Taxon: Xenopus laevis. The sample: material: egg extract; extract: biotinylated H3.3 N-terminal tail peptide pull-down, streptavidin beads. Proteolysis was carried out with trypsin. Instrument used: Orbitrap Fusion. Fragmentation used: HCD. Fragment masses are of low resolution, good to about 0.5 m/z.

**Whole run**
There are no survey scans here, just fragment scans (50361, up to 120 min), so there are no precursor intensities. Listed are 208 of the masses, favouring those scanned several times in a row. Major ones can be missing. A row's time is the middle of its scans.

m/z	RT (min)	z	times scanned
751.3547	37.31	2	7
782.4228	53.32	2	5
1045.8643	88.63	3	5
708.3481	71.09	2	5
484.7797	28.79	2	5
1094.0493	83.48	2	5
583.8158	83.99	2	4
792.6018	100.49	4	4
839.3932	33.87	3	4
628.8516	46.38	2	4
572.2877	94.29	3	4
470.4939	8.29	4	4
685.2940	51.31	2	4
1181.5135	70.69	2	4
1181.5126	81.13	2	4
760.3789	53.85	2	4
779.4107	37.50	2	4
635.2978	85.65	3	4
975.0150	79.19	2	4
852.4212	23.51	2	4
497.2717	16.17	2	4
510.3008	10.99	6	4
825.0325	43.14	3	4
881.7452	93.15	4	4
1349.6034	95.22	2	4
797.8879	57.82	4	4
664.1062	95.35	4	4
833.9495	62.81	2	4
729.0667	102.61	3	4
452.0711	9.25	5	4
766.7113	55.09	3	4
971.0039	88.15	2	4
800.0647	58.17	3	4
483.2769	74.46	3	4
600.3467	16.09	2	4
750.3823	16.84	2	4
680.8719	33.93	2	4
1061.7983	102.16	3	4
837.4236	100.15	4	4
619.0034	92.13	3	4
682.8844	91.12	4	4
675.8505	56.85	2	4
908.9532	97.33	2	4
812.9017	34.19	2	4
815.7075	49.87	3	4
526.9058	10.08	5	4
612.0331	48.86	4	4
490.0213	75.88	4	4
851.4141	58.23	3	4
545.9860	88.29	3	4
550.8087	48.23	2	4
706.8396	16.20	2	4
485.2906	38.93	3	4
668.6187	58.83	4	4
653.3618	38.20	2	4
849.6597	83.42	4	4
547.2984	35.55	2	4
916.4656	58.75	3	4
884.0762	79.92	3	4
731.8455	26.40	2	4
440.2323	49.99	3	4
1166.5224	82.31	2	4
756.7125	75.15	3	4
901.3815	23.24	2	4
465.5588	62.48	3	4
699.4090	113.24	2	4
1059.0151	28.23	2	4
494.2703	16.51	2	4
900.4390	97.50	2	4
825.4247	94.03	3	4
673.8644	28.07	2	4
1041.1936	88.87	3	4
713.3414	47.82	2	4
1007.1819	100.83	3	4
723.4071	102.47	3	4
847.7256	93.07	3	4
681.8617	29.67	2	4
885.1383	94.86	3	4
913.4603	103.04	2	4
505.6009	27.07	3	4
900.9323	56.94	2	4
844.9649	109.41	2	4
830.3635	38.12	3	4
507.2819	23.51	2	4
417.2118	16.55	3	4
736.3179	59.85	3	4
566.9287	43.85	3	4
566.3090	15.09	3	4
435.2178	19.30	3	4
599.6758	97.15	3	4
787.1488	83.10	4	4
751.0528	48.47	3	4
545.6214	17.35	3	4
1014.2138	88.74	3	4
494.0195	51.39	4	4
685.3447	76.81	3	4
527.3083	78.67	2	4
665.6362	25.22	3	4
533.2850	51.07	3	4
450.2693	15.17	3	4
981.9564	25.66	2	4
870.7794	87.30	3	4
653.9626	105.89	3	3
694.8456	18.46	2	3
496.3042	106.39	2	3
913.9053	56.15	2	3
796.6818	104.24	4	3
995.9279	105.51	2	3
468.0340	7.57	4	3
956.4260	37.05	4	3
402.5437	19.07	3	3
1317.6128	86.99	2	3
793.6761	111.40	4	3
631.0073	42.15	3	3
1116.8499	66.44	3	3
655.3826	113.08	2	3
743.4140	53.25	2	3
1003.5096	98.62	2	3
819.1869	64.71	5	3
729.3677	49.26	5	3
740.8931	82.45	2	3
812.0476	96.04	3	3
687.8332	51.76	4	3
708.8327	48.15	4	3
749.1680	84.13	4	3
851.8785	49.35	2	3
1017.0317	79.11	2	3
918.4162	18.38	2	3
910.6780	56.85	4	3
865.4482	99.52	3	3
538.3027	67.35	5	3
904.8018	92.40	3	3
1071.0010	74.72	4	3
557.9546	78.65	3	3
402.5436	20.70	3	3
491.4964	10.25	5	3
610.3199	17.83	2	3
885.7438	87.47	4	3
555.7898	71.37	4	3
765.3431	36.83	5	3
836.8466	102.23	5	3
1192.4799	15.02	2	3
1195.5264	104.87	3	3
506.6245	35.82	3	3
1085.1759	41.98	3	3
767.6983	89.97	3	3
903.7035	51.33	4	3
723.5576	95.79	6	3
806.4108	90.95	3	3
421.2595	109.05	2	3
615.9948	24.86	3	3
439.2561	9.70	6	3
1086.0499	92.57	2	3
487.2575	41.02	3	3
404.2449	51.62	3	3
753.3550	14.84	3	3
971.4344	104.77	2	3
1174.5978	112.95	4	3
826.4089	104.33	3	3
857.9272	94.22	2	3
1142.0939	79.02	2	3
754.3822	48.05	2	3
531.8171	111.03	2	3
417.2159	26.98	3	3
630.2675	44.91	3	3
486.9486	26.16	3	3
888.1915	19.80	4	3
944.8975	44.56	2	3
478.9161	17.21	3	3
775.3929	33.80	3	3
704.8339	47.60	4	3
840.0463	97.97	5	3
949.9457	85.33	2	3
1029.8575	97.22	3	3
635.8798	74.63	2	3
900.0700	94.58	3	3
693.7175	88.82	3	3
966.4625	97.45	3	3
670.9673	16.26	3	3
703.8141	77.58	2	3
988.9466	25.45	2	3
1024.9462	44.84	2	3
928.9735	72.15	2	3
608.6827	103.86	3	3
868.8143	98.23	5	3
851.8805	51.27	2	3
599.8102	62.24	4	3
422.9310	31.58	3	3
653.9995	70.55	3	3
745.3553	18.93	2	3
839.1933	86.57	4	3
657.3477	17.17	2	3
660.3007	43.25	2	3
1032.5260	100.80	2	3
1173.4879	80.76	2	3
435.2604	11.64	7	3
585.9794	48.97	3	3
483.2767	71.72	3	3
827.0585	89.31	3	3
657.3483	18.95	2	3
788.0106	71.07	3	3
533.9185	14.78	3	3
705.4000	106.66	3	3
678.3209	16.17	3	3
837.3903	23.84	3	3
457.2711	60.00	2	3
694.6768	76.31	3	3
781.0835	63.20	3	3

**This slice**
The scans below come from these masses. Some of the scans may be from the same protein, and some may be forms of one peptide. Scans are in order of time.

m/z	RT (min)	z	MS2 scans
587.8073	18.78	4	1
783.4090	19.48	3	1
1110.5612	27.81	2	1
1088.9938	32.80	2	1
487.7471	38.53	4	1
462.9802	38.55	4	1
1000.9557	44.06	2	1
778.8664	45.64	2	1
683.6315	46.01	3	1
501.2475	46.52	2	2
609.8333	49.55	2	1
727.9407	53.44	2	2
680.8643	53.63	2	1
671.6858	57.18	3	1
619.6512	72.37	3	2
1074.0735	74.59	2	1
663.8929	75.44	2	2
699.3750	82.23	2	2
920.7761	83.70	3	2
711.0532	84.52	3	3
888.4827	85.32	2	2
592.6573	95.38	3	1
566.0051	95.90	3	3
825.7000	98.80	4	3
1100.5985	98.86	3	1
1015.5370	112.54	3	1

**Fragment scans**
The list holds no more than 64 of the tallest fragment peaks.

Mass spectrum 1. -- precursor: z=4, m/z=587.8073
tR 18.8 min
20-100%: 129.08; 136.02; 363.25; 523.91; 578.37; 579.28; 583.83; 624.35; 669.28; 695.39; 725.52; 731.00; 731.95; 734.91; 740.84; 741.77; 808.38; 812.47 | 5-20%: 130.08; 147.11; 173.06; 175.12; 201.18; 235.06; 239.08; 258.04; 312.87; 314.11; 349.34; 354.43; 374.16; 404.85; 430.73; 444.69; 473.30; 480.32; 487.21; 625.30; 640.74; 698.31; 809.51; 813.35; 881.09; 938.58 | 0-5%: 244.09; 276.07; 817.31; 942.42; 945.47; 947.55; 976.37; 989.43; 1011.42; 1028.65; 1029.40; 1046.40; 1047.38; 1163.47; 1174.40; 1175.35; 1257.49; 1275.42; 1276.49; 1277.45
Fragment matches: y_1 (147.11), y_3 (374.16), y_4 (487.21), y_4^2 (244.09), y_5 (624.35), y_5^2 (312.87), y_7 (808.38), y_7^2 (404.85), y_8 (945.47), y_9 (1046.40), y_9^2 (523.91), y_11 (1276.49), y_12^2 (695.39), y_13^2 (731.00), y_14^2 (812.47), y_15^2 (881.09), y_16^2 (938.58), y_20^3 (740.84), b_5 (473.30), b_7 (725.52), b_7^2 (363.25), b_8^2 (444.69), b_9^2 (480.32), y_1-H2O (129.08), y_9-H2O (1028.65), b_9-NH3 (942.42), b_20^3 or y_20-H2O^3 (734.91), imm. Y (136.02), y_5 iso1 (625.30), y_7 iso1 (809.51), y_11 iso1 (1277.45)
Best candidate: KSGVTDHYALDDTHALHLARK
Certainty: near certain
Source protein: Methylcrotonoyl-CoA carboxylase beta chain, mitochondrial (mccc2.S, A2VD97)

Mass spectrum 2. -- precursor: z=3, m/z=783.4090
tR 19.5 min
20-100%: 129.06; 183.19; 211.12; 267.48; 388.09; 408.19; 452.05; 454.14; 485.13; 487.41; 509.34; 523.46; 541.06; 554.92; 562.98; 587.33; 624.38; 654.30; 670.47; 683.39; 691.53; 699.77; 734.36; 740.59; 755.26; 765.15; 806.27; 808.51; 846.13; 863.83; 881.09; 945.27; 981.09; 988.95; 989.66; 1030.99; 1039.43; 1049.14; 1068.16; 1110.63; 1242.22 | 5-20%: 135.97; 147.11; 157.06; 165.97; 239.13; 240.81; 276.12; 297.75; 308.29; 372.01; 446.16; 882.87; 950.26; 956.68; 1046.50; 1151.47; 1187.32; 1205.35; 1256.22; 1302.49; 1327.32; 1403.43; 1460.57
Same neutral mass as scan 1, at another charge. Recurring here: scan 1's y_1, y_4, y_5, y_7, y_9 and y_15^2.
Fragment matches: y_1 (147.11), y_4 (487.41), y_5 (624.38), y_7 (808.51), y_9 (1046.50), y_10^3 (388.09), y_13 (1460.57), y_15^2 (881.09), y_17^2 (988.95), y_20^2 (1110.63), b_4 (372.01), b_12 (1302.49), b_15^2 (806.27), y_1-H2O (129.06), imm. Y (135.97)
Best candidate: KSGVTDHYALDDTHALHLARK
Certainty: near certain
Source protein: Methylcrotonoyl-CoA carboxylase beta chain, mitochondrial (mccc2.S, A2VD97)

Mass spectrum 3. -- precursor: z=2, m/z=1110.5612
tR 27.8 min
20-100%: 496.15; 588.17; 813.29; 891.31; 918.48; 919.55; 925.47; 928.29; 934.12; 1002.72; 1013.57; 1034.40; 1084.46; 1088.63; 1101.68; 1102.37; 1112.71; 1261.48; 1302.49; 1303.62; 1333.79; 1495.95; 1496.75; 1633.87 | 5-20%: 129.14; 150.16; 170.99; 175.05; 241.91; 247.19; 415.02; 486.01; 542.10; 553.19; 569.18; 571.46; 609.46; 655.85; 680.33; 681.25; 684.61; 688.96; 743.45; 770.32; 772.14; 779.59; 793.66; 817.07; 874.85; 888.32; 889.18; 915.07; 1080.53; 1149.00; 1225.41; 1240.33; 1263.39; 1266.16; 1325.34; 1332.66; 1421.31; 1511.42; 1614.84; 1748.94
Relative to scan 1, the neutral mass is about 128.09 Da lighter. Moved by the same mass, divided by the ion's charge: that scan's y_5 to 496.15 (y_4 here), y_7 to 680.33 (y_6 here), y_9 to 918.48 (y_8 here), y_15^2 to 817.07 (y_14^2 here), y_16^2 to 874.85 (y_15^2 here).
Fragment matches: y_1 (175.05), y_4 (496.15), y_6 (680.33), y_8 (918.48), y_11 (1261.48), y_12 (1332.66), y_14^2 (817.07), y_15^2 (874.85), y_18^2 (1002.72), b_6 (588.17), b_8 (888.32), b_12 (1302.49), precursor-H2O^2 (1101.68), precursor-NH3^2 (1102.37), b_12 iso1 (1303.62)
Best candidate: KSGVTDHYALDDTHALHLAR
Certainty: near certain
Source protein: Methylcrotonoyl-CoA carboxylase beta chain, mitochondrial (mccc2.S, A2VD97)

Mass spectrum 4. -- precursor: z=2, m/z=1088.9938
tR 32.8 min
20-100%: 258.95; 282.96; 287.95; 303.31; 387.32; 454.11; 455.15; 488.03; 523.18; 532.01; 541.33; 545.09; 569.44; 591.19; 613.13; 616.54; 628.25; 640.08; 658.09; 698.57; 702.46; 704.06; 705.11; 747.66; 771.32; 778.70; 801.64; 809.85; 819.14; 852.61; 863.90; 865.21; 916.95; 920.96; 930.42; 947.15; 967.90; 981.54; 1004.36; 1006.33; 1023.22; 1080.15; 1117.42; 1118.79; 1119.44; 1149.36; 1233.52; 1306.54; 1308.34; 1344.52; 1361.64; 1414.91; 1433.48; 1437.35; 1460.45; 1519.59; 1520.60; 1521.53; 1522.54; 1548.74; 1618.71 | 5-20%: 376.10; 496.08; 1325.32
Fragment matches: y_2 (303.31), y_3 (454.11), y_4 (591.19), y_5 (704.06), y_6 (819.14), y_8 (947.15), y_9 (1004.36), y_10 (1117.42), y_12 (1361.64), y_14 (1519.59), y_15 (1618.71), y_15^2 (809.85), b_7 (658.09), b_4-H2O (282.96), b_6-H2O (541.33), b_7-H2O (640.08), precursor-H2O^2 (1080.15), y_3 iso1 (455.15), y_14 iso1 (1520.60)
Best candidate: AATGEEVSAEDLGGADLHC(+47.98)RK
Certainty: very likely
Source protein: Methylcrotonoyl-CoA carboxylase beta chain, mitochondrial (mccc2.S, A2VD97)

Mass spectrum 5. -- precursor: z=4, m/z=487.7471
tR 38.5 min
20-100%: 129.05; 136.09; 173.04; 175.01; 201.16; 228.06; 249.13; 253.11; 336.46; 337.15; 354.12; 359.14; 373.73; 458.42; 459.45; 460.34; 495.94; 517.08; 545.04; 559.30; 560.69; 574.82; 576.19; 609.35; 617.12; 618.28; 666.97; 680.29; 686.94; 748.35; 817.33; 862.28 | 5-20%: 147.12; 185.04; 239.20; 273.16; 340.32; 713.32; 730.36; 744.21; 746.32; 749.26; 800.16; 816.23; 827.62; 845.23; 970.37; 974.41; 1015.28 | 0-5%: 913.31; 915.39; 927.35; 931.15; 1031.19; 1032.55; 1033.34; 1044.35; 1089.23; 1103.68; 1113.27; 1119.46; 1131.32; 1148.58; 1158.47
Fragment matches: y_1 (175.01), y_3 (359.14), y_5 (609.35), y_6 (680.29), y_7 (817.33), y_8^2 (459.45), y_9^2 (517.08), y_10 (1148.58), y_10^2 (574.82), y_12^2 (666.97), y_13^2 (748.35), y_14^3 (545.04), y_16^3 (617.12), b_2 (201.16), b_7 (800.16), b_8 (915.39), b_8^2 (458.42), b_10 (1131.32), y_2-H2O (228.06), a_2 (173.04), imm. Y (136.09)
Best candidate: VTDHYALDDTHALHLAR
Certainty: near certain
Source protein: Methylcrotonoyl-CoA carboxylase beta chain, mitochondrial (mccc2.S, A2VD97)

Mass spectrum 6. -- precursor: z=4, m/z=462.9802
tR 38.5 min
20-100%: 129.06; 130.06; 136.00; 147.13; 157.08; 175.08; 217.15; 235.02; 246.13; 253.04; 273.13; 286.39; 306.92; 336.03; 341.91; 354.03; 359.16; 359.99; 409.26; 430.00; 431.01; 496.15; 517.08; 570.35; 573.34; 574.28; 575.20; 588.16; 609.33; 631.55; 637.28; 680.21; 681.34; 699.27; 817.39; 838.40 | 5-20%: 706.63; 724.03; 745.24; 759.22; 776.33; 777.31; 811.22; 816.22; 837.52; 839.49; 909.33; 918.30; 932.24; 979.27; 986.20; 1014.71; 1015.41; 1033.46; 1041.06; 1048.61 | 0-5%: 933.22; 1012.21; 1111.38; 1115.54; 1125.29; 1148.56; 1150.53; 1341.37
Compared with scan 5, the neutral mass is about 99.07 Da lighter. The peaks in common include scan 5's y_1, y_3, y_5, y_6, y_7, y_10 and y_10^2. Shifted by that mass: scan 5's b_8 to 816.22 (b_7 here).
Fragment matches: y_1 (175.08), y_2 (246.13), y_3 (359.16), y_4 (496.15), y_5 (609.33), y_6 (680.21), y_7 (817.39), y_8 (918.30), y_8^3 (306.92), y_9 (1033.46), y_10 (1148.56), y_10^2 (575.20), y_11^2 (631.55), b_3 (354.03), b_5 (588.16), b_7 (816.22), y_1-H2O (157.08), y_9-H2O (1015.41), b_3-H2O (336.03), imm. Y (136.00), y_6 iso1 (681.34)
Best candidate: TDHYALDDTHALHLAR
Certainty: near certain
Source protein: Methylcrotonoyl-CoA carboxylase beta chain, mitochondrial (mccc2.S, A2VD97)

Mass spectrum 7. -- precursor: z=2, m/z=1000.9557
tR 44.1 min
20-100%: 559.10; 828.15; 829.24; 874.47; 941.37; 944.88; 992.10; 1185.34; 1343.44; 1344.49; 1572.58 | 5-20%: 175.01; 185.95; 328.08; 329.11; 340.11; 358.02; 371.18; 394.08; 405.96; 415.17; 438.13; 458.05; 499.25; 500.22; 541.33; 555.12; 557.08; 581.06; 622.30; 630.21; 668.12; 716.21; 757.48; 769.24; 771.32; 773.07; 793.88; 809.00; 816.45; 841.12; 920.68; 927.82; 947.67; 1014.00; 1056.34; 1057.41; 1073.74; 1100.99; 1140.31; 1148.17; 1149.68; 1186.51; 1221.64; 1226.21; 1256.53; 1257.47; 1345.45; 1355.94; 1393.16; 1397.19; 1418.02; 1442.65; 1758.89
Compared with scan 4, this peptide measures about 176.08 Da lighter. Shifted by that mass: scan 4's y_4 to 415.17 (y_3 here), y_8 to 771.32 (y_7 here), y_9 to 828.15 (y_8 here), y_10 to 941.37 (y_9 here), y_12 to 1185.34 (y_11 here).
Fragment matches: y_1 (175.01), y_3 (415.17), y_7 (771.32), y_8 (828.15), y_9 (941.37), y_10 (1056.34), y_11 (1185.34), y_12 (1256.53), y_13 (1343.44), y_14 (1442.65), b_6 (559.10), b_9 (816.45), a_7 (630.21), precursor-H2O^2 (992.10), y_10 iso1 (1057.41), y_11 iso1 (1186.51), y_12 iso1 (1257.47), y_13 iso1 (1344.49)
Best candidate: AATGEEVSAEDLGGADLHCR
Certainty: near certain
Source protein: Methylcrotonoyl-CoA carboxylase beta chain, mitochondrial (mccc2.S, A2VD97)

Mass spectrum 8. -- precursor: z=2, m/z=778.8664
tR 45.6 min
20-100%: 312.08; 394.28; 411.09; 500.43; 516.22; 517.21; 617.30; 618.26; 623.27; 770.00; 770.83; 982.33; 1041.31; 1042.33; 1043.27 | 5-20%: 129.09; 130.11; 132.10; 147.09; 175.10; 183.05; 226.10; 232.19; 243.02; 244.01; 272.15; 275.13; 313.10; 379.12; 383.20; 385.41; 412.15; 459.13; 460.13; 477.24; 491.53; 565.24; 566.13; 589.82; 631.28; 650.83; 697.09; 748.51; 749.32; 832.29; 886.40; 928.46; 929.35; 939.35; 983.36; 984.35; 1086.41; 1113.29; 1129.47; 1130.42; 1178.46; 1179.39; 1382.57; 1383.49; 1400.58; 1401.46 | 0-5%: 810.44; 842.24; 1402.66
Fragment matches: y_1 (175.10), y_2 (232.19), y_3 (379.12), y_4 (516.22), y_5 (631.28), y_6^2 (394.28), y_8^2 (500.43), y_10^2 (623.27), b_2 (183.05), b_3 (312.08), b_4 (411.09), b_9 (1041.31), b_10 (1178.46), b_10^2 (589.82), b_12 (1382.57), y_6-H2O^2 (385.41), y_9-NH3 (1129.47), a_4 (383.20), precursor-H2O^2 (770.00), b_4 iso1 (412.15), y_4 iso1 (517.21), b_9 iso1 (1042.33), b_10 iso1 (1179.39), b_12 iso1 (1383.49)
Best candidate: (-17.03)-QAEVFPDRDHFGR
Certainty: near certain
Source protein: Methylcrotonoyl-CoA carboxylase beta chain, mitochondrial (mccc2.S, A2VD97)

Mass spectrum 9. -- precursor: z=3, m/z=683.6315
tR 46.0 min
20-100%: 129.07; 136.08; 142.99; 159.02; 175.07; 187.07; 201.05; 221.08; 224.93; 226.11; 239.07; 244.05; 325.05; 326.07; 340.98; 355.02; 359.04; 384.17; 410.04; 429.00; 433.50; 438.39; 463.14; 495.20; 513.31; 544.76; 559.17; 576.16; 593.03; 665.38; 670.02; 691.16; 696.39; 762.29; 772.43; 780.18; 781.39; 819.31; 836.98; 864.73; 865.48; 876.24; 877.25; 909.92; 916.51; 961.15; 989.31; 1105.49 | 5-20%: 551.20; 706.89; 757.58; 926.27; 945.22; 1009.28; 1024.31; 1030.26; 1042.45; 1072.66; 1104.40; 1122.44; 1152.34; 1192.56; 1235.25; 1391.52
Compared with scan 7, this peptide measures about 47.98 Da heavier. Shared peaks include that scan's b_6 and y_1. Shifted by that mass: scan 7's y_3 to 463.14, y_7 to 819.31, y_8 to 876.24, y_10 to 1104.40, y_13 to 1391.52.
Fragment matches: y_1 (175.07), y_2 (326.07), y_3 (463.14), y_4 (576.16), y_5 (691.16), y_6 (762.29), y_7 (819.31), y_7^2 (410.04), y_8 (876.24), y_9^2 (495.20), y_10 (1104.40), y_13 (1391.52), y_13^2 (696.39), b_2 (142.99), b_3 (244.05), b_6 (559.17), b_3-H2O (226.11), y_19^2 or y_9 (989.31), y_8 iso1 (877.25)
Best candidate: AATGEEVSAEDLGGADLHC(+47.98)R
Certainty: very likely
Source protein: Methylcrotonoyl-CoA carboxylase beta chain, mitochondrial (mccc2.S, A2VD97)

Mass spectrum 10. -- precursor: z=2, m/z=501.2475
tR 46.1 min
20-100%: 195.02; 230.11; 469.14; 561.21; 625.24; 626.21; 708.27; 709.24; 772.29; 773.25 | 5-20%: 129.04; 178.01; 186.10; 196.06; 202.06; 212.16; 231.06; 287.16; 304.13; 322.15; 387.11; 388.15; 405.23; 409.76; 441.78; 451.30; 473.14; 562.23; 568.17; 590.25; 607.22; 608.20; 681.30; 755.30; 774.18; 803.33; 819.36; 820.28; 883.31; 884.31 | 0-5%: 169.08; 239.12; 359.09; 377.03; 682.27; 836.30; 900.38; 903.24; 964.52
Fragment matches: y_2 (322.15), y_3 (469.14), y_4 (568.17), y_5 (625.24), y_6 (772.29), y_7 (900.38), b_2 (230.11), b_3 (377.03), b_7 (836.30), y_2-H2O (304.13), y_5-H2O (607.22), y_6-NH3 (755.30), y_7-NH3 (883.31), b_2-H2O (212.16), b_3-H2O (359.09), b_7-NH3 (819.36), a_2 (202.06), y_5 iso1 (626.21)
Best candidate: TQFGVFRM(+15.99)
Certainty: near certain
Source protein: Methylcrotonoyl-CoA carboxylase beta chain, mitochondrial (mccc2.S, A2VD97)

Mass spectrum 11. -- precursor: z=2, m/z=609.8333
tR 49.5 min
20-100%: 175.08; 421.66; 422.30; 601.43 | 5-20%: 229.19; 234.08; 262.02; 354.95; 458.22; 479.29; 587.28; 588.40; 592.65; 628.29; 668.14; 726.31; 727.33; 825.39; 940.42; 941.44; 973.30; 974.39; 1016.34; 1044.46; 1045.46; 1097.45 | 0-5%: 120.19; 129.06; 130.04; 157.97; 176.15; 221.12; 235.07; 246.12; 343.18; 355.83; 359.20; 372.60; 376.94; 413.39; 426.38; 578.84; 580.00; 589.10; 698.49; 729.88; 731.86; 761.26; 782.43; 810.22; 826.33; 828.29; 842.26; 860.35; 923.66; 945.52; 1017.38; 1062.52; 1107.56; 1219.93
Fragment matches: y_1 (175.08), y_2 (246.12), y_3 (359.20), y_5 (587.28), y_7^2 (421.66), y_8^2 (479.29), b_2 (262.02), b_3 (376.94), b_6 (761.26), b_7 (860.35), b_8 (973.30), b_9 (1044.46), y_1-NH3 (157.97), y_6-NH3 (726.31), y_7-NH3 (825.39), y_8-NH3 (940.42), b_7-H2O (842.26), a_2 (234.08), a_8 (945.52), y_7-NH3 iso1 (826.33)
Best candidate: NFDVREVIAR
Certainty: near certain
Source protein: Methylcrotonoyl-CoA carboxylase beta chain, mitochondrial (mccc2.S, A2VD97)

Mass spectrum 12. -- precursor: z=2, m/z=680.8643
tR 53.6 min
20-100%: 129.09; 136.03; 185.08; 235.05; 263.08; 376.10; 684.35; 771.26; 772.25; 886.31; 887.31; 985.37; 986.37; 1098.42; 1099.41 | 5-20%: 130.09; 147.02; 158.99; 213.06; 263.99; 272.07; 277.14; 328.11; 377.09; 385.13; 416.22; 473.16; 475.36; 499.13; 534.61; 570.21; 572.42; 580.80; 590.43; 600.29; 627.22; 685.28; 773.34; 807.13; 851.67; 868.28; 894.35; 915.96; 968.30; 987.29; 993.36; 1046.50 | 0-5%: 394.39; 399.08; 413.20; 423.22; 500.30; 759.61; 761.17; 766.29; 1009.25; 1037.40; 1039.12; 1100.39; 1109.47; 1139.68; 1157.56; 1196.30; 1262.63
Fragment matches: y_2 (272.07), y_3 (385.13), y_4 (499.13), y_5 (570.21), y_6 (627.22), y_7 (684.35), y_8 (771.26), y_9 (886.31), y_10 (985.37), y_11 (1098.42), b_2 (263.08), b_3 (376.10), y_9-H2O (868.28), y_10-NH3 (968.30), a_2 (235.05), imm. Y (136.03), b_3 iso1 (377.09), y_7 iso1 (685.28), y_8 iso1 (772.25), y_9 iso1 (887.31), y_10 iso1 (986.37), y_11 iso1 (1099.41)
Best candidate: VYLVDSGGANLPR
Certainty: near certain
Source protein: Methylcrotonoyl-CoA carboxylase beta chain, mitochondrial (mccc2.S, A2VD97)

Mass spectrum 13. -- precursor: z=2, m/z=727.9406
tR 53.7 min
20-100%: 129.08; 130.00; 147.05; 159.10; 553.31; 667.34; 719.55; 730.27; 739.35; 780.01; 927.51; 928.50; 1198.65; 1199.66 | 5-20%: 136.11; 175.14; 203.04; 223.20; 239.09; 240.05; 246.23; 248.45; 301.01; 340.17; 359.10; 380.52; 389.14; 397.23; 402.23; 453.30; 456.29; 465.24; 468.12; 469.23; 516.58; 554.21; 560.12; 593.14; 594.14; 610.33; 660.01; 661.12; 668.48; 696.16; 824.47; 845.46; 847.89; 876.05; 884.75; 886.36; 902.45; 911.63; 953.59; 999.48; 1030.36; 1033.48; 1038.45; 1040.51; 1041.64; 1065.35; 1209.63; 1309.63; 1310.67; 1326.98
Fragment matches: y_1 (147.05), y_2 (246.23), y_3 (359.10), y_4 (456.29), y_5 (553.31), y_6 (610.33), y_7 (667.34), y_9 (927.51), y_10 (1040.51), y_12 (1198.65), b_8 (845.46), b_9 (902.45), b_10 (999.48), b_12 (1209.63), y_1-H2O (129.08), b_2-H2O (239.09), b_2-NH3 (240.05), b_4-H2O (397.23), y_7 iso1 (668.48), y_10 iso1 (1041.64)
Best candidate: KQGTIFLGGPPLVK
Certainty: near certain
Source protein: Methylcrotonoyl-CoA carboxylase beta chain, mitochondrial (mccc2.S, A2VD97)

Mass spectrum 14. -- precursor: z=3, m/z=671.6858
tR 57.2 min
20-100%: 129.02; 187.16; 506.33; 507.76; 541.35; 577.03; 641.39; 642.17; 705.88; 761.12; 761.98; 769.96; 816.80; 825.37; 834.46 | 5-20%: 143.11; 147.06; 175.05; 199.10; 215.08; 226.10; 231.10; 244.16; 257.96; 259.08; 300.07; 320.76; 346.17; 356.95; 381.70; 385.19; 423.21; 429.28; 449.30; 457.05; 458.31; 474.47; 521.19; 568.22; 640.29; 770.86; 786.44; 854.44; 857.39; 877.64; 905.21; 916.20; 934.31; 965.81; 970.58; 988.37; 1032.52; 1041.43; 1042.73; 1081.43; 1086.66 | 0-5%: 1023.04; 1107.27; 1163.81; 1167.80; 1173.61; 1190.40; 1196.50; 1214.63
Fragment matches: y_1 (175.05), y_5 (640.29), y_5^2 (320.76), y_7^2 (449.30), y_9^2 (541.35), y_10^2 (577.03), y_11^2 (641.39), y_12^2 (705.88), y_13^2 (769.96), y_14^2 (834.46), b_2 (259.08), b_3 (346.17), y_13-H2O^2 (761.12), b_4-H2O (457.05), a_2 (231.10), y_6^2 or y_10^3 (385.19)
Best candidate: (-17.03)-QFSEQEEAALKEPIVRR
Certainty: near certain
Source protein: Methylcrotonoyl-CoA carboxylase beta chain, mitochondrial (mccc2.S, A2VD97)

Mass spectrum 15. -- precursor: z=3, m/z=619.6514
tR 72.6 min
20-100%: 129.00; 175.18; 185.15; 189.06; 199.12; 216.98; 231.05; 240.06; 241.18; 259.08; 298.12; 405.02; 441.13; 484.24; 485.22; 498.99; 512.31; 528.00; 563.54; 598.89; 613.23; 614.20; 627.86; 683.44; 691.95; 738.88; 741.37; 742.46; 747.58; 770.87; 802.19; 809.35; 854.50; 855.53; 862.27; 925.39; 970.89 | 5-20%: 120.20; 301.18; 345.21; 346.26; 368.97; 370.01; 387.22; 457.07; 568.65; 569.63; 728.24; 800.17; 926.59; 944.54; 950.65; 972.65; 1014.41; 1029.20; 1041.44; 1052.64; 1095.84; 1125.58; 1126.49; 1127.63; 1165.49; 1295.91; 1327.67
Relative to scan 14, the neutral mass is about 156.10 Da lighter. The peaks in common include that scan's b_2 and y_1. Moved by the same mass, divided by the ion's charge: scan 14's y_5 to 484.24 (y_4 here), y_10^2 to 498.99 (y_9^2 here), y_11^2 to 563.54 (y_10^2 here), y_12^2 to 627.86 (y_11^2 here), y_13^2 to 691.95 (y_12^2 here).
Fragment matches: y_1 (175.18), y_3 (387.22), y_4 (484.24), y_5 (613.23), y_6 (741.37), y_7 (854.50), y_8 (925.39), y_9^2 (498.99), y_10 (1125.58), y_10^2 (563.54), y_11^2 (627.86), y_12^2 (691.95), y_14^2 (800.17), b_2 (259.08), b_4-H2O (457.07), a_2 (231.05), y_4 iso1 (485.22), y_8 iso1 (926.59), y_10 iso1 (1126.49)
Best candidate: (-17.03)-QFSEQEEAALKEPIVR
Certainty: near certain
Source protein: Methylcrotonoyl-CoA carboxylase beta chain, mitochondrial (mccc2.S, A2VD97)

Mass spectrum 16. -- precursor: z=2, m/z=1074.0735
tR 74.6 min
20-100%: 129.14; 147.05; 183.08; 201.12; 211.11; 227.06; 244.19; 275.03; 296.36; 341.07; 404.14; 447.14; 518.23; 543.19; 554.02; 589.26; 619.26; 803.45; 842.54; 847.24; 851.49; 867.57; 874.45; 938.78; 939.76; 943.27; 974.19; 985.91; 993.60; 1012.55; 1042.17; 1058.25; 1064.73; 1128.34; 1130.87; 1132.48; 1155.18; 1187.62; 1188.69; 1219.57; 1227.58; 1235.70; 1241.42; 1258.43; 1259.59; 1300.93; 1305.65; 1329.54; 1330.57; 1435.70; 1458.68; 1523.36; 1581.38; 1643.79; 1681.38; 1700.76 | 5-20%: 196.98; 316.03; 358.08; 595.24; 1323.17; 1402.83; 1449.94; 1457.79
Fragment matches: y_1 (147.05), y_2 (275.03), y_4 (518.23), y_5 (589.26), y_7 (803.45), y_8 (874.45), y_11 (1187.62), y_13 (1329.54), y_14 (1457.79), y_16 (1643.79), y_17 (1700.76), y_19^2 (974.19), b_2 (201.12), b_4 (447.14), b_2-H2O (183.08), b_6-H2O (543.19), precursor-H2O^2 (1064.73), y_13 iso1 (1330.57), y_14 iso1 (1458.68)
Best candidate: ISVM(+15.99)GGEQAATVLATIAKDQK
Certainty: near certain
Source protein: Methylcrotonoyl-CoA carboxylase beta chain, mitochondrial (mccc2.S, A2VD97)

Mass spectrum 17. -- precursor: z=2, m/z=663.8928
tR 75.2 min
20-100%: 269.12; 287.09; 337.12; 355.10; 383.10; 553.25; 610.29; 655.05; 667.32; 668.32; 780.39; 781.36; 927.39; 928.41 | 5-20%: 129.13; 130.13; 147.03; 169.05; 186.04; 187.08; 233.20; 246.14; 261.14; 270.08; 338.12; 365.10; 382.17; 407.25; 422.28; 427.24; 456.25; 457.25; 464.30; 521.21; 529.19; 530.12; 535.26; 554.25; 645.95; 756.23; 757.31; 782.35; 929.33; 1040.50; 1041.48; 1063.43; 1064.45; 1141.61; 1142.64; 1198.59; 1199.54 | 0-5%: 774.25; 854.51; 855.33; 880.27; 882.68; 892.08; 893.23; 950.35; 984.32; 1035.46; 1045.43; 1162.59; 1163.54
Relative to scan 13, the neutral mass is about 128.10 Da lighter. The peaks in common include scan 13's y_2, y_4, y_5, y_6, y_7, y_9, y_10 and y_12. Shifted by that mass: scan 13's b_9 to 774.25 (b_8 here).
Fragment matches: y_1 (147.03), y_2 (246.14), y_4 (456.25), y_5 (553.25), y_6 (610.29), y_7 (667.32), y_8 (780.39), y_9 (927.39), y_9^2 (464.30), y_10 (1040.50), y_10^2 (521.21), y_11 (1141.61), y_12 (1198.59), b_2 (186.04), b_3 (287.09), b_8 (774.25), y_5-H2O (535.26), b_2-NH3 (169.05), b_3-H2O (269.12), b_4-H2O (382.17), b_4-NH3 (383.10), b_5-H2O (529.19), b_5-NH3 (530.12), b_8-H2O (756.23), b_10-H2O (950.35), b_11-H2O (1063.43), b_12-H2O (1162.59), b_12-NH3 (1163.54), precursor-H2O^2 (655.05), y_5 iso1 (554.25), y_7 iso1 (668.32), y_8 iso1 (781.36), y_9 iso1 (928.41), y_11 iso1 (1142.64)
Best candidate: QGTIFLGGPPLVK
Certainty: near certain
Source protein: Methylcrotonoyl-CoA carboxylase beta chain, mitochondrial (mccc2.S, A2VD97)

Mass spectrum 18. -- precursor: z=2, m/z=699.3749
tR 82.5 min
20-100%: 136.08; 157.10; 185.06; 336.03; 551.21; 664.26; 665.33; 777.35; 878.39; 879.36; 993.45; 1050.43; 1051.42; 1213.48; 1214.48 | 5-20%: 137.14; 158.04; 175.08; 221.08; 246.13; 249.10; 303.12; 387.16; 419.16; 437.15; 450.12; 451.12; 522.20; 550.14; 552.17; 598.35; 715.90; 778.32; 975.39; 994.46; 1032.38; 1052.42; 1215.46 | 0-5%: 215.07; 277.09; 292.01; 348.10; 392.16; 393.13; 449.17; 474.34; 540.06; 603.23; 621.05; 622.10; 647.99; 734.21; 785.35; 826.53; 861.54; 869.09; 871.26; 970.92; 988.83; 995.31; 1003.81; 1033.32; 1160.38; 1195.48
Fragment matches: y_1 (175.08), y_2 (246.13), y_3 (393.13), y_4 (450.12), y_5 (551.21), y_6 (664.26), y_7 (777.35), y_8 (878.39), y_9 (993.45), y_10 (1050.43), y_11 (1213.48), b_2 (185.06), b_3 (348.10), b_6 (621.05), b_7 (734.21), y_9-H2O (975.39), y_10-H2O (1032.38), b_4-H2O (387.16), b_6-H2O (603.23), a_2 (157.10), imm. Y (136.08), y_4 iso1 (451.12), y_5 iso1 (552.17), y_6 iso1 (665.33), y_7 iso1 (778.32), y_8 iso1 (879.36), y_9 iso1 (994.46), y_10-H2O iso1 (1033.32), y_11 iso1 (1214.48)
Best candidate: ALYGDTLITGFAR
Certainty: near certain
Source protein: Methylcrotonoyl-CoA carboxylase beta chain, mitochondrial (mccc2.S, A2VD97)

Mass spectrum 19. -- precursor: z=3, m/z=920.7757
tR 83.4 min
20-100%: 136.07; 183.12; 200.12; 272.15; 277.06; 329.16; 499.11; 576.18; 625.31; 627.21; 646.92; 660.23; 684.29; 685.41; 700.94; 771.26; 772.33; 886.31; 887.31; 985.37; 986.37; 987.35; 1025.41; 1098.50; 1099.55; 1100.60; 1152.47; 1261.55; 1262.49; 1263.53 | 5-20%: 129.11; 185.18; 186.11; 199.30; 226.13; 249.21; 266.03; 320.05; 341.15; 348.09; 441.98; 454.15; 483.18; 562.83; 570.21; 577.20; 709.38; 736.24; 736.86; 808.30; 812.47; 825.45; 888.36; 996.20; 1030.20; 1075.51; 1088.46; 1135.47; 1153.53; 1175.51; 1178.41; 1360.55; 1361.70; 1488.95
Relative to scan 12, this peptide measures about 1399.59 Da heavier. Shared peaks include scan 12's y_4, y_5, y_6, y_7, y_8, y_9, y_10 and y_11.
Fragment matches: y_2 (272.15), y_4 (499.11), y_5 (570.21), y_6 (627.21), y_7 (684.29), y_8 (771.26), y_9 (886.31), y_10 (985.37), y_11 (1098.50), y_12 (1261.55), y_13 (1360.55), b_2 (200.12), b_3 (329.16), b_4 (441.98), b_6 (660.23), b_10 (1152.47), b_11^2 (625.31), b_12^2 (700.94), b_10-NH3 (1135.47), imm. Y (136.07), y_8 iso1 (772.33), y_9 iso1 (887.31), y_10 iso1 (986.37), y_11 iso1 (1099.55), b_10 iso1 (1153.53), y_12 iso1 (1262.49)
Best candidate: AQEIAM(+15.99)QNHLPC(+47.98)VYLVDSGGANLPR
Certainty: very likely
Source protein: Methylcrotonoyl-CoA carboxylase beta chain, mitochondrial (mccc2.S, A2VD97)

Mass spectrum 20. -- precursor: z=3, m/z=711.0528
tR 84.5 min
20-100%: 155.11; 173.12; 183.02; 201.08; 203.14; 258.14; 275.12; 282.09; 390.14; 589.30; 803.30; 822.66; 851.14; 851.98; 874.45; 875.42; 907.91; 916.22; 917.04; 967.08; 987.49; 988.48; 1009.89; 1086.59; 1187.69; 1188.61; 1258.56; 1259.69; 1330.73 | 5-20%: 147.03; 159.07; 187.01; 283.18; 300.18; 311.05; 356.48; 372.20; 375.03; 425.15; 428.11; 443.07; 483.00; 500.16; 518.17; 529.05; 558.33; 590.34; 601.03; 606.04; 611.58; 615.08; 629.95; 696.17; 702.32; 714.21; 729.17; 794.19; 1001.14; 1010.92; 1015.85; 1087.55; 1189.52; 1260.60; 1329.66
Against scan 16, this peptide measures about 16.00 Da lighter. Recurring here: that scan's y_1, y_2, y_4, y_5, y_7, y_8, y_11 and y_13.
Fragment matches: y_1 (147.03), y_2 (275.12), y_3 (390.14), y_4 (518.17), y_5 (589.30), y_6 (702.32), y_7 (803.30), y_8 (874.45), y_9 (987.49), y_10 (1086.59), y_11 (1187.69), y_12 (1258.56), y_12^2 (629.95), y_13 (1329.66), y_15^2 (794.19), y_16^2 (822.66), y_17^2 (851.14), y_18^2 (916.22), y_18^3 (611.58), y_20^2 (1009.89), b_2 (201.08), b_3 (300.18), y_2-NH3 (258.14), y_3-H2O (372.20), y_4-H2O (500.16), b_2-H2O (183.02), b_3-H2O (282.09), a_2 (173.12), y_5 iso1 (590.34), y_8 iso1 (875.42), y_9 iso1 (988.48), y_10 iso1 (1087.55), y_11 iso1 (1188.61)
Best candidate: ISVMGGEQAATVLATIAKDQK
Certainty: near certain
Source protein: Methylcrotonoyl-CoA carboxylase beta chain, mitochondrial (mccc2.S, A2VD97)

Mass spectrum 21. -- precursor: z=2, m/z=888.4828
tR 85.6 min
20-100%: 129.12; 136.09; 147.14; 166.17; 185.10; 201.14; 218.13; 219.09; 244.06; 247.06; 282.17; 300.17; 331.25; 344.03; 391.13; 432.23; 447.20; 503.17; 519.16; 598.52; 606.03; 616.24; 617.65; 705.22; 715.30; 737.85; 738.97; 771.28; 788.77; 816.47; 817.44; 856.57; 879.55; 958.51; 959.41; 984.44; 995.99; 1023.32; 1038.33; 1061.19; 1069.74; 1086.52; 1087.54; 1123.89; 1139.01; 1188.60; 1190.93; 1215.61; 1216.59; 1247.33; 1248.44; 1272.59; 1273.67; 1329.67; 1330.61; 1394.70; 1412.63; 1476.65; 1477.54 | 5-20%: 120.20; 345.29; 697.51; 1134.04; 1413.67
Against scan 16, the neutral mass is about 371.18 Da lighter. Recurring here: that scan's b_2, b_4 and y_1. Shifted by that mass: scan 16's y_5 to 218.13 (y_2 here), y_7 to 432.23 (y_4 here), y_8 to 503.17 (y_5 here), y_11 to 816.47 (y_8 here), y_13 to 958.51 (y_10 here).
Fragment matches: y_1 (147.14), y_2 (218.13), y_3 (331.25), y_4 (432.23), y_5 (503.17), y_6 (616.24), y_7 (715.30), y_8 (816.47), y_10 (958.51), y_11 (1086.52), y_12 (1215.61), y_13 (1272.59), y_14 (1329.67), y_15 (1476.65), y_15^2 (738.97), y_16^2 (788.77), b_2 (201.14), b_3 (300.17), b_4 (447.20), b_11 (1061.19), b_13 (1273.67), y_1-H2O (129.12), y_7-H2O (697.51), b_3-H2O (282.17), precursor-H2O^2 (879.55), y_8 iso1 (817.44), y_11 iso1 (1087.54), y_12 iso1 (1216.59), y_14 iso1 (1330.61)
Best candidate: ISVM(+15.99)GGEQAATVLATIAK
Certainty: near certain
Source protein: Methylcrotonoyl-CoA carboxylase beta chain, mitochondrial (mccc2.S, A2VD97)

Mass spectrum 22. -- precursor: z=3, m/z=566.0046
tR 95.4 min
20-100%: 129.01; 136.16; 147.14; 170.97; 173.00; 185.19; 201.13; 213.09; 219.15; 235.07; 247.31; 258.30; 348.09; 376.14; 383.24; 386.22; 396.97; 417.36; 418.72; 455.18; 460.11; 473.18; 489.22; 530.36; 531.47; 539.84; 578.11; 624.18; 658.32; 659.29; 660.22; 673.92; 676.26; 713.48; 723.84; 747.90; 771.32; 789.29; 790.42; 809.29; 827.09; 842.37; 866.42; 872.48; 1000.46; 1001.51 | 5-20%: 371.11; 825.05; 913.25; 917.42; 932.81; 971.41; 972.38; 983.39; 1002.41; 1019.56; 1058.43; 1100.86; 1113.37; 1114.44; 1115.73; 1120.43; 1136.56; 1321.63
Fragment matches: y_1 (147.14), y_3 (376.14), y_4 (473.18), y_6 (658.32), y_7 (771.32), y_7^2 (386.22), y_8 (842.37), y_10 (1000.46), b_2 (213.09), b_4 (383.24), y_1-H2O (129.01), y_4-H2O (455.18), b_9-H2O^2 (418.72), a_2 (185.19), y_6 iso1 (659.29), y_10 iso1 (1001.51)
Best candidate: LVLGLSLSAALNAPTQK
Certainty: near certain
Source protein: Methylcrotonoyl-CoA carboxylase beta chain, mitochondrial (mccc2.S, A2VD97)

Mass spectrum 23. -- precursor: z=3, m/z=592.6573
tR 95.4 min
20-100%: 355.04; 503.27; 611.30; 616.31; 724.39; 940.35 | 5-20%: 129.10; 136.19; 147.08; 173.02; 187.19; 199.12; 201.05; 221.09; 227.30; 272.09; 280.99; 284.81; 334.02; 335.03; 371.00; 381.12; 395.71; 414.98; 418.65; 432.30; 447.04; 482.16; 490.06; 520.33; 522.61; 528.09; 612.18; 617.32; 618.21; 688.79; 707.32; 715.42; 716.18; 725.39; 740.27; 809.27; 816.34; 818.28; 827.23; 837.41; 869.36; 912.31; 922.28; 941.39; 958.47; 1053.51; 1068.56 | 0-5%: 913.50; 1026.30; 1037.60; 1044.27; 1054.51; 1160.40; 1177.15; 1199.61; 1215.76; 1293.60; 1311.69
The same neutral mass as scan 21, at another charge, but 10 min later. Recurring here: scan 21's y_1, y_4, y_5, y_6, y_7, y_8, y_10 and y_12.
Fragment matches: y_1 (147.08), y_4 (432.30), y_5 (503.27), y_6 (616.31), y_7 (715.42), y_8 (816.34), y_10 (958.47), y_12 (1215.76), b_2 (201.05), b_4 (447.04), b_8 (818.28), b_12 (1160.40), y_1-H2O (129.10), y_11-H2O (1068.56), y_14-H2O (1311.69), a_2 (173.02), a_3 (272.09), y_6 iso1 (617.32)
Best candidate: ISVM(+15.99)GGEQAATVLATIAK
Certainty: near certain
Source protein: Methylcrotonoyl-CoA carboxylase beta chain, mitochondrial (mccc2.S, A2VD97)

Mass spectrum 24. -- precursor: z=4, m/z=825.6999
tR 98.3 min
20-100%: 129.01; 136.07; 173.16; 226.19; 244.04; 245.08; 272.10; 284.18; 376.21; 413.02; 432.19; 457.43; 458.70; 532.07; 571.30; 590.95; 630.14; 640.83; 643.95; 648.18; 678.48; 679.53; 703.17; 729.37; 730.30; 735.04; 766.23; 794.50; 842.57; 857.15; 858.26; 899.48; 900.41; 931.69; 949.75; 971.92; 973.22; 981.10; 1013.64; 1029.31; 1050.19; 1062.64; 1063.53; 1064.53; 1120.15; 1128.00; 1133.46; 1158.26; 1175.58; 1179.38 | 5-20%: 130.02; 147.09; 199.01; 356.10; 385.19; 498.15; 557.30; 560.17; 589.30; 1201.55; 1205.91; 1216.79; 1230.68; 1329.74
Fragment matches: y_1 (147.09), y_6 (630.14), y_7 (729.37), y_8 (842.57), y_9 (899.48), y_10 (1062.64), y_10^2 (532.07), y_11 (1175.58), y_15^2 (794.50), y_18^2 (973.22), b_5 (557.30), b_12^2 (678.48), b_15^2 (857.15), b_21^2 (1201.55), y_1-H2O (129.01), imm. Y (136.07)
Best candidate: KTLDVTVEKPEDPLFPADELYGIVGANLKK
Certainty: very likely
Source protein: Methylcrotonoyl-CoA carboxylase beta chain, mitochondrial (mccc2.S, A2VD97)

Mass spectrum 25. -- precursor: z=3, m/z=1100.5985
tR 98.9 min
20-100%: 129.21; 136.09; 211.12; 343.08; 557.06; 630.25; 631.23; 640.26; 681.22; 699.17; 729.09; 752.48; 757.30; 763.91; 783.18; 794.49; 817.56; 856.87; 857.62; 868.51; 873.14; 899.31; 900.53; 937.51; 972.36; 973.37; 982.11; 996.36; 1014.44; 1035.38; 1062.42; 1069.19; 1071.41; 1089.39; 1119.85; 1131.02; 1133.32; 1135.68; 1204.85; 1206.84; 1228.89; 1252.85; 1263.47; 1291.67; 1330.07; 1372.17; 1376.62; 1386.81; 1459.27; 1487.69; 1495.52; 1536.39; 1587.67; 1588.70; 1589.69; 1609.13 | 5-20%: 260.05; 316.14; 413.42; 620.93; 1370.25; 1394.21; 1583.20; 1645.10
Same neutral mass as scan 24, at another charge. Recurring here: scan 24's b_5, b_15^2, y_6, y_7, y_9, y_10, y_15^2 and y_18^2.
Fragment matches: y_6 (630.25), y_7 (729.09), y_9 (899.31), y_10 (1062.42), y_15 (1587.67), y_15^2 (794.49), y_18^2 (973.37), y_25^2 (1372.17), b_3 (343.08), b_5 (557.06), b_7 (757.30), b_9 (1014.44), b_11^2 (620.93), b_14^2 (783.18), b_15^2 (856.87), b_20^2 (1119.85), b_23^3 (857.62), b_6-H2O (640.26), b_9-H2O (996.36), y_23-NH3^2 or y_23-H2O^2 (1263.47), y_15 iso1 (1588.70)
Best candidate: KTLDVTVEKPEDPLFPADELYGIVGANLKK
Certainty: very likely
Source protein: Methylcrotonoyl-CoA carboxylase beta chain, mitochondrial (mccc2.S, A2VD97)

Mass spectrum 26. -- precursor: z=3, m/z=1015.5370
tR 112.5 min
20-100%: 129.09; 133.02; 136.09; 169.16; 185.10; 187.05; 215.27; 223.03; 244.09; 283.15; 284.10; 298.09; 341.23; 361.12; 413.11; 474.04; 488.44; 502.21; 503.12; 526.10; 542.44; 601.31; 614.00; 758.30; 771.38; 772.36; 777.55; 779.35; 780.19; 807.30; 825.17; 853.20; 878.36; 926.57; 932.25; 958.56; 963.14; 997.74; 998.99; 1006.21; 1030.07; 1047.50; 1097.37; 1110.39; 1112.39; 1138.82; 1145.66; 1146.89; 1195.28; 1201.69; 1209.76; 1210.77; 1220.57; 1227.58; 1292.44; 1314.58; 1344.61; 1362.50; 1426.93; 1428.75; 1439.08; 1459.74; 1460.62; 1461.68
Fragment matches: y_5 (502.21), y_6 (601.31), y_8 (771.38), y_10 (1047.50), y_13 (1362.50), y_14 (1459.74), b_7 (758.30), b_10 (1112.39), b_11 (1227.58), a_2 (187.05), b_2 or b_4^2 (215.27), imm. Y (136.09), y_8 iso1 (772.36), y_14 iso1 (1460.62)
Best candidate: TLDVTVEKPEDPLFPADELYGIVGANLK as its M+1 isotope
Certainty: very likely
Source protein: Methylcrotonoyl-CoA carboxylase beta chain, mitochondrial (mccc2.S, A2VD97)

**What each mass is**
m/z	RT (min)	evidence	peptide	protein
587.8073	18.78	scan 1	KSGVTDHYALDDTHALHLARK	mccc2.S
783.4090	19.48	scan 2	KSGVTDHYALDDTHALHLARK	mccc2.S
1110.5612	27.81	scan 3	KSGVTDHYALDDTHALHLAR	mccc2.S
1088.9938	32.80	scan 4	AATGEEVSAEDLGGADLHC(+47.98)RK	mccc2.S
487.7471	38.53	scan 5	VTDHYALDDTHALHLAR	mccc2.S
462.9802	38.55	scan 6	TDHYALDDTHALHLAR	mccc2.S
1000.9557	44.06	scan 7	AATGEEVSAEDLGGADLHCR	mccc2.S
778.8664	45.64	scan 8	(-17.03)-QAEVFPDRDHFGR	mccc2.S
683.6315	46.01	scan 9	AATGEEVSAEDLGGADLHC(+47.98)R	mccc2.S
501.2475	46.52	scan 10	TQFGVFRM(+15.99)	mccc2.S
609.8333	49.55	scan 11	NFDVREVIAR	mccc2.S
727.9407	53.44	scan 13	KQGTIFLGGPPLVK	mccc2.S
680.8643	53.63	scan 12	VYLVDSGGANLPR	mccc2.S
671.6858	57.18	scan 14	(-17.03)-QFSEQEEAALKEPIVRR	mccc2.S
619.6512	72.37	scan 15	(-17.03)-QFSEQEEAALKEPIVR	mccc2.S
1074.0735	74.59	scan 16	ISVM(+15.99)GGEQAATVLATIAKDQK	mccc2.S
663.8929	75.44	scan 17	QGTIFLGGPPLVK	mccc2.S
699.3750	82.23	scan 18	ALYGDTLITGFAR	mccc2.S
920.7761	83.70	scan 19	AQEIAM(+15.99)QNHLPC(+47.98)VYLVDSGGANLPR	mccc2.S
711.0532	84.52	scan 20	ISVMGGEQAATVLATIAKDQK	mccc2.S
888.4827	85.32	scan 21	ISVM(+15.99)GGEQAATVLATIAK	mccc2.S
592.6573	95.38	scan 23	ISVM(+15.99)GGEQAATVLATIAK	mccc2.S
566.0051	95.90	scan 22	LVLGLSLSAALNAPTQK	mccc2.S
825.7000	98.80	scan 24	KTLDVTVEKPEDPLFPADELYGIVGANLKK	mccc2.S
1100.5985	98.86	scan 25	KTLDVTVEKPEDPLFPADELYGIVGANLKK	mccc2.S
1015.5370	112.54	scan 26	TLDVTVEKPEDPLFPADELYGIVGANLK as its M+1 isotope	mccc2.S

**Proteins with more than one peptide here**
- Scans 1, 2, 3, 4, 5, 6, 7, 8, 9, 10, 11, 12, 13, 14, 15, 16, 17, 18, 19, 20, 21, 22, 23, 24, 25 and 26: 21 peptides of Methylcrotonoyl-CoA carboxylase beta chain, mitochondrial (mccc2.S, A2VD97). These scans cover residues 155-192, 234-288, 297-336, 348-360, 469-489, 495-511 and 538-562 of its 562 residues.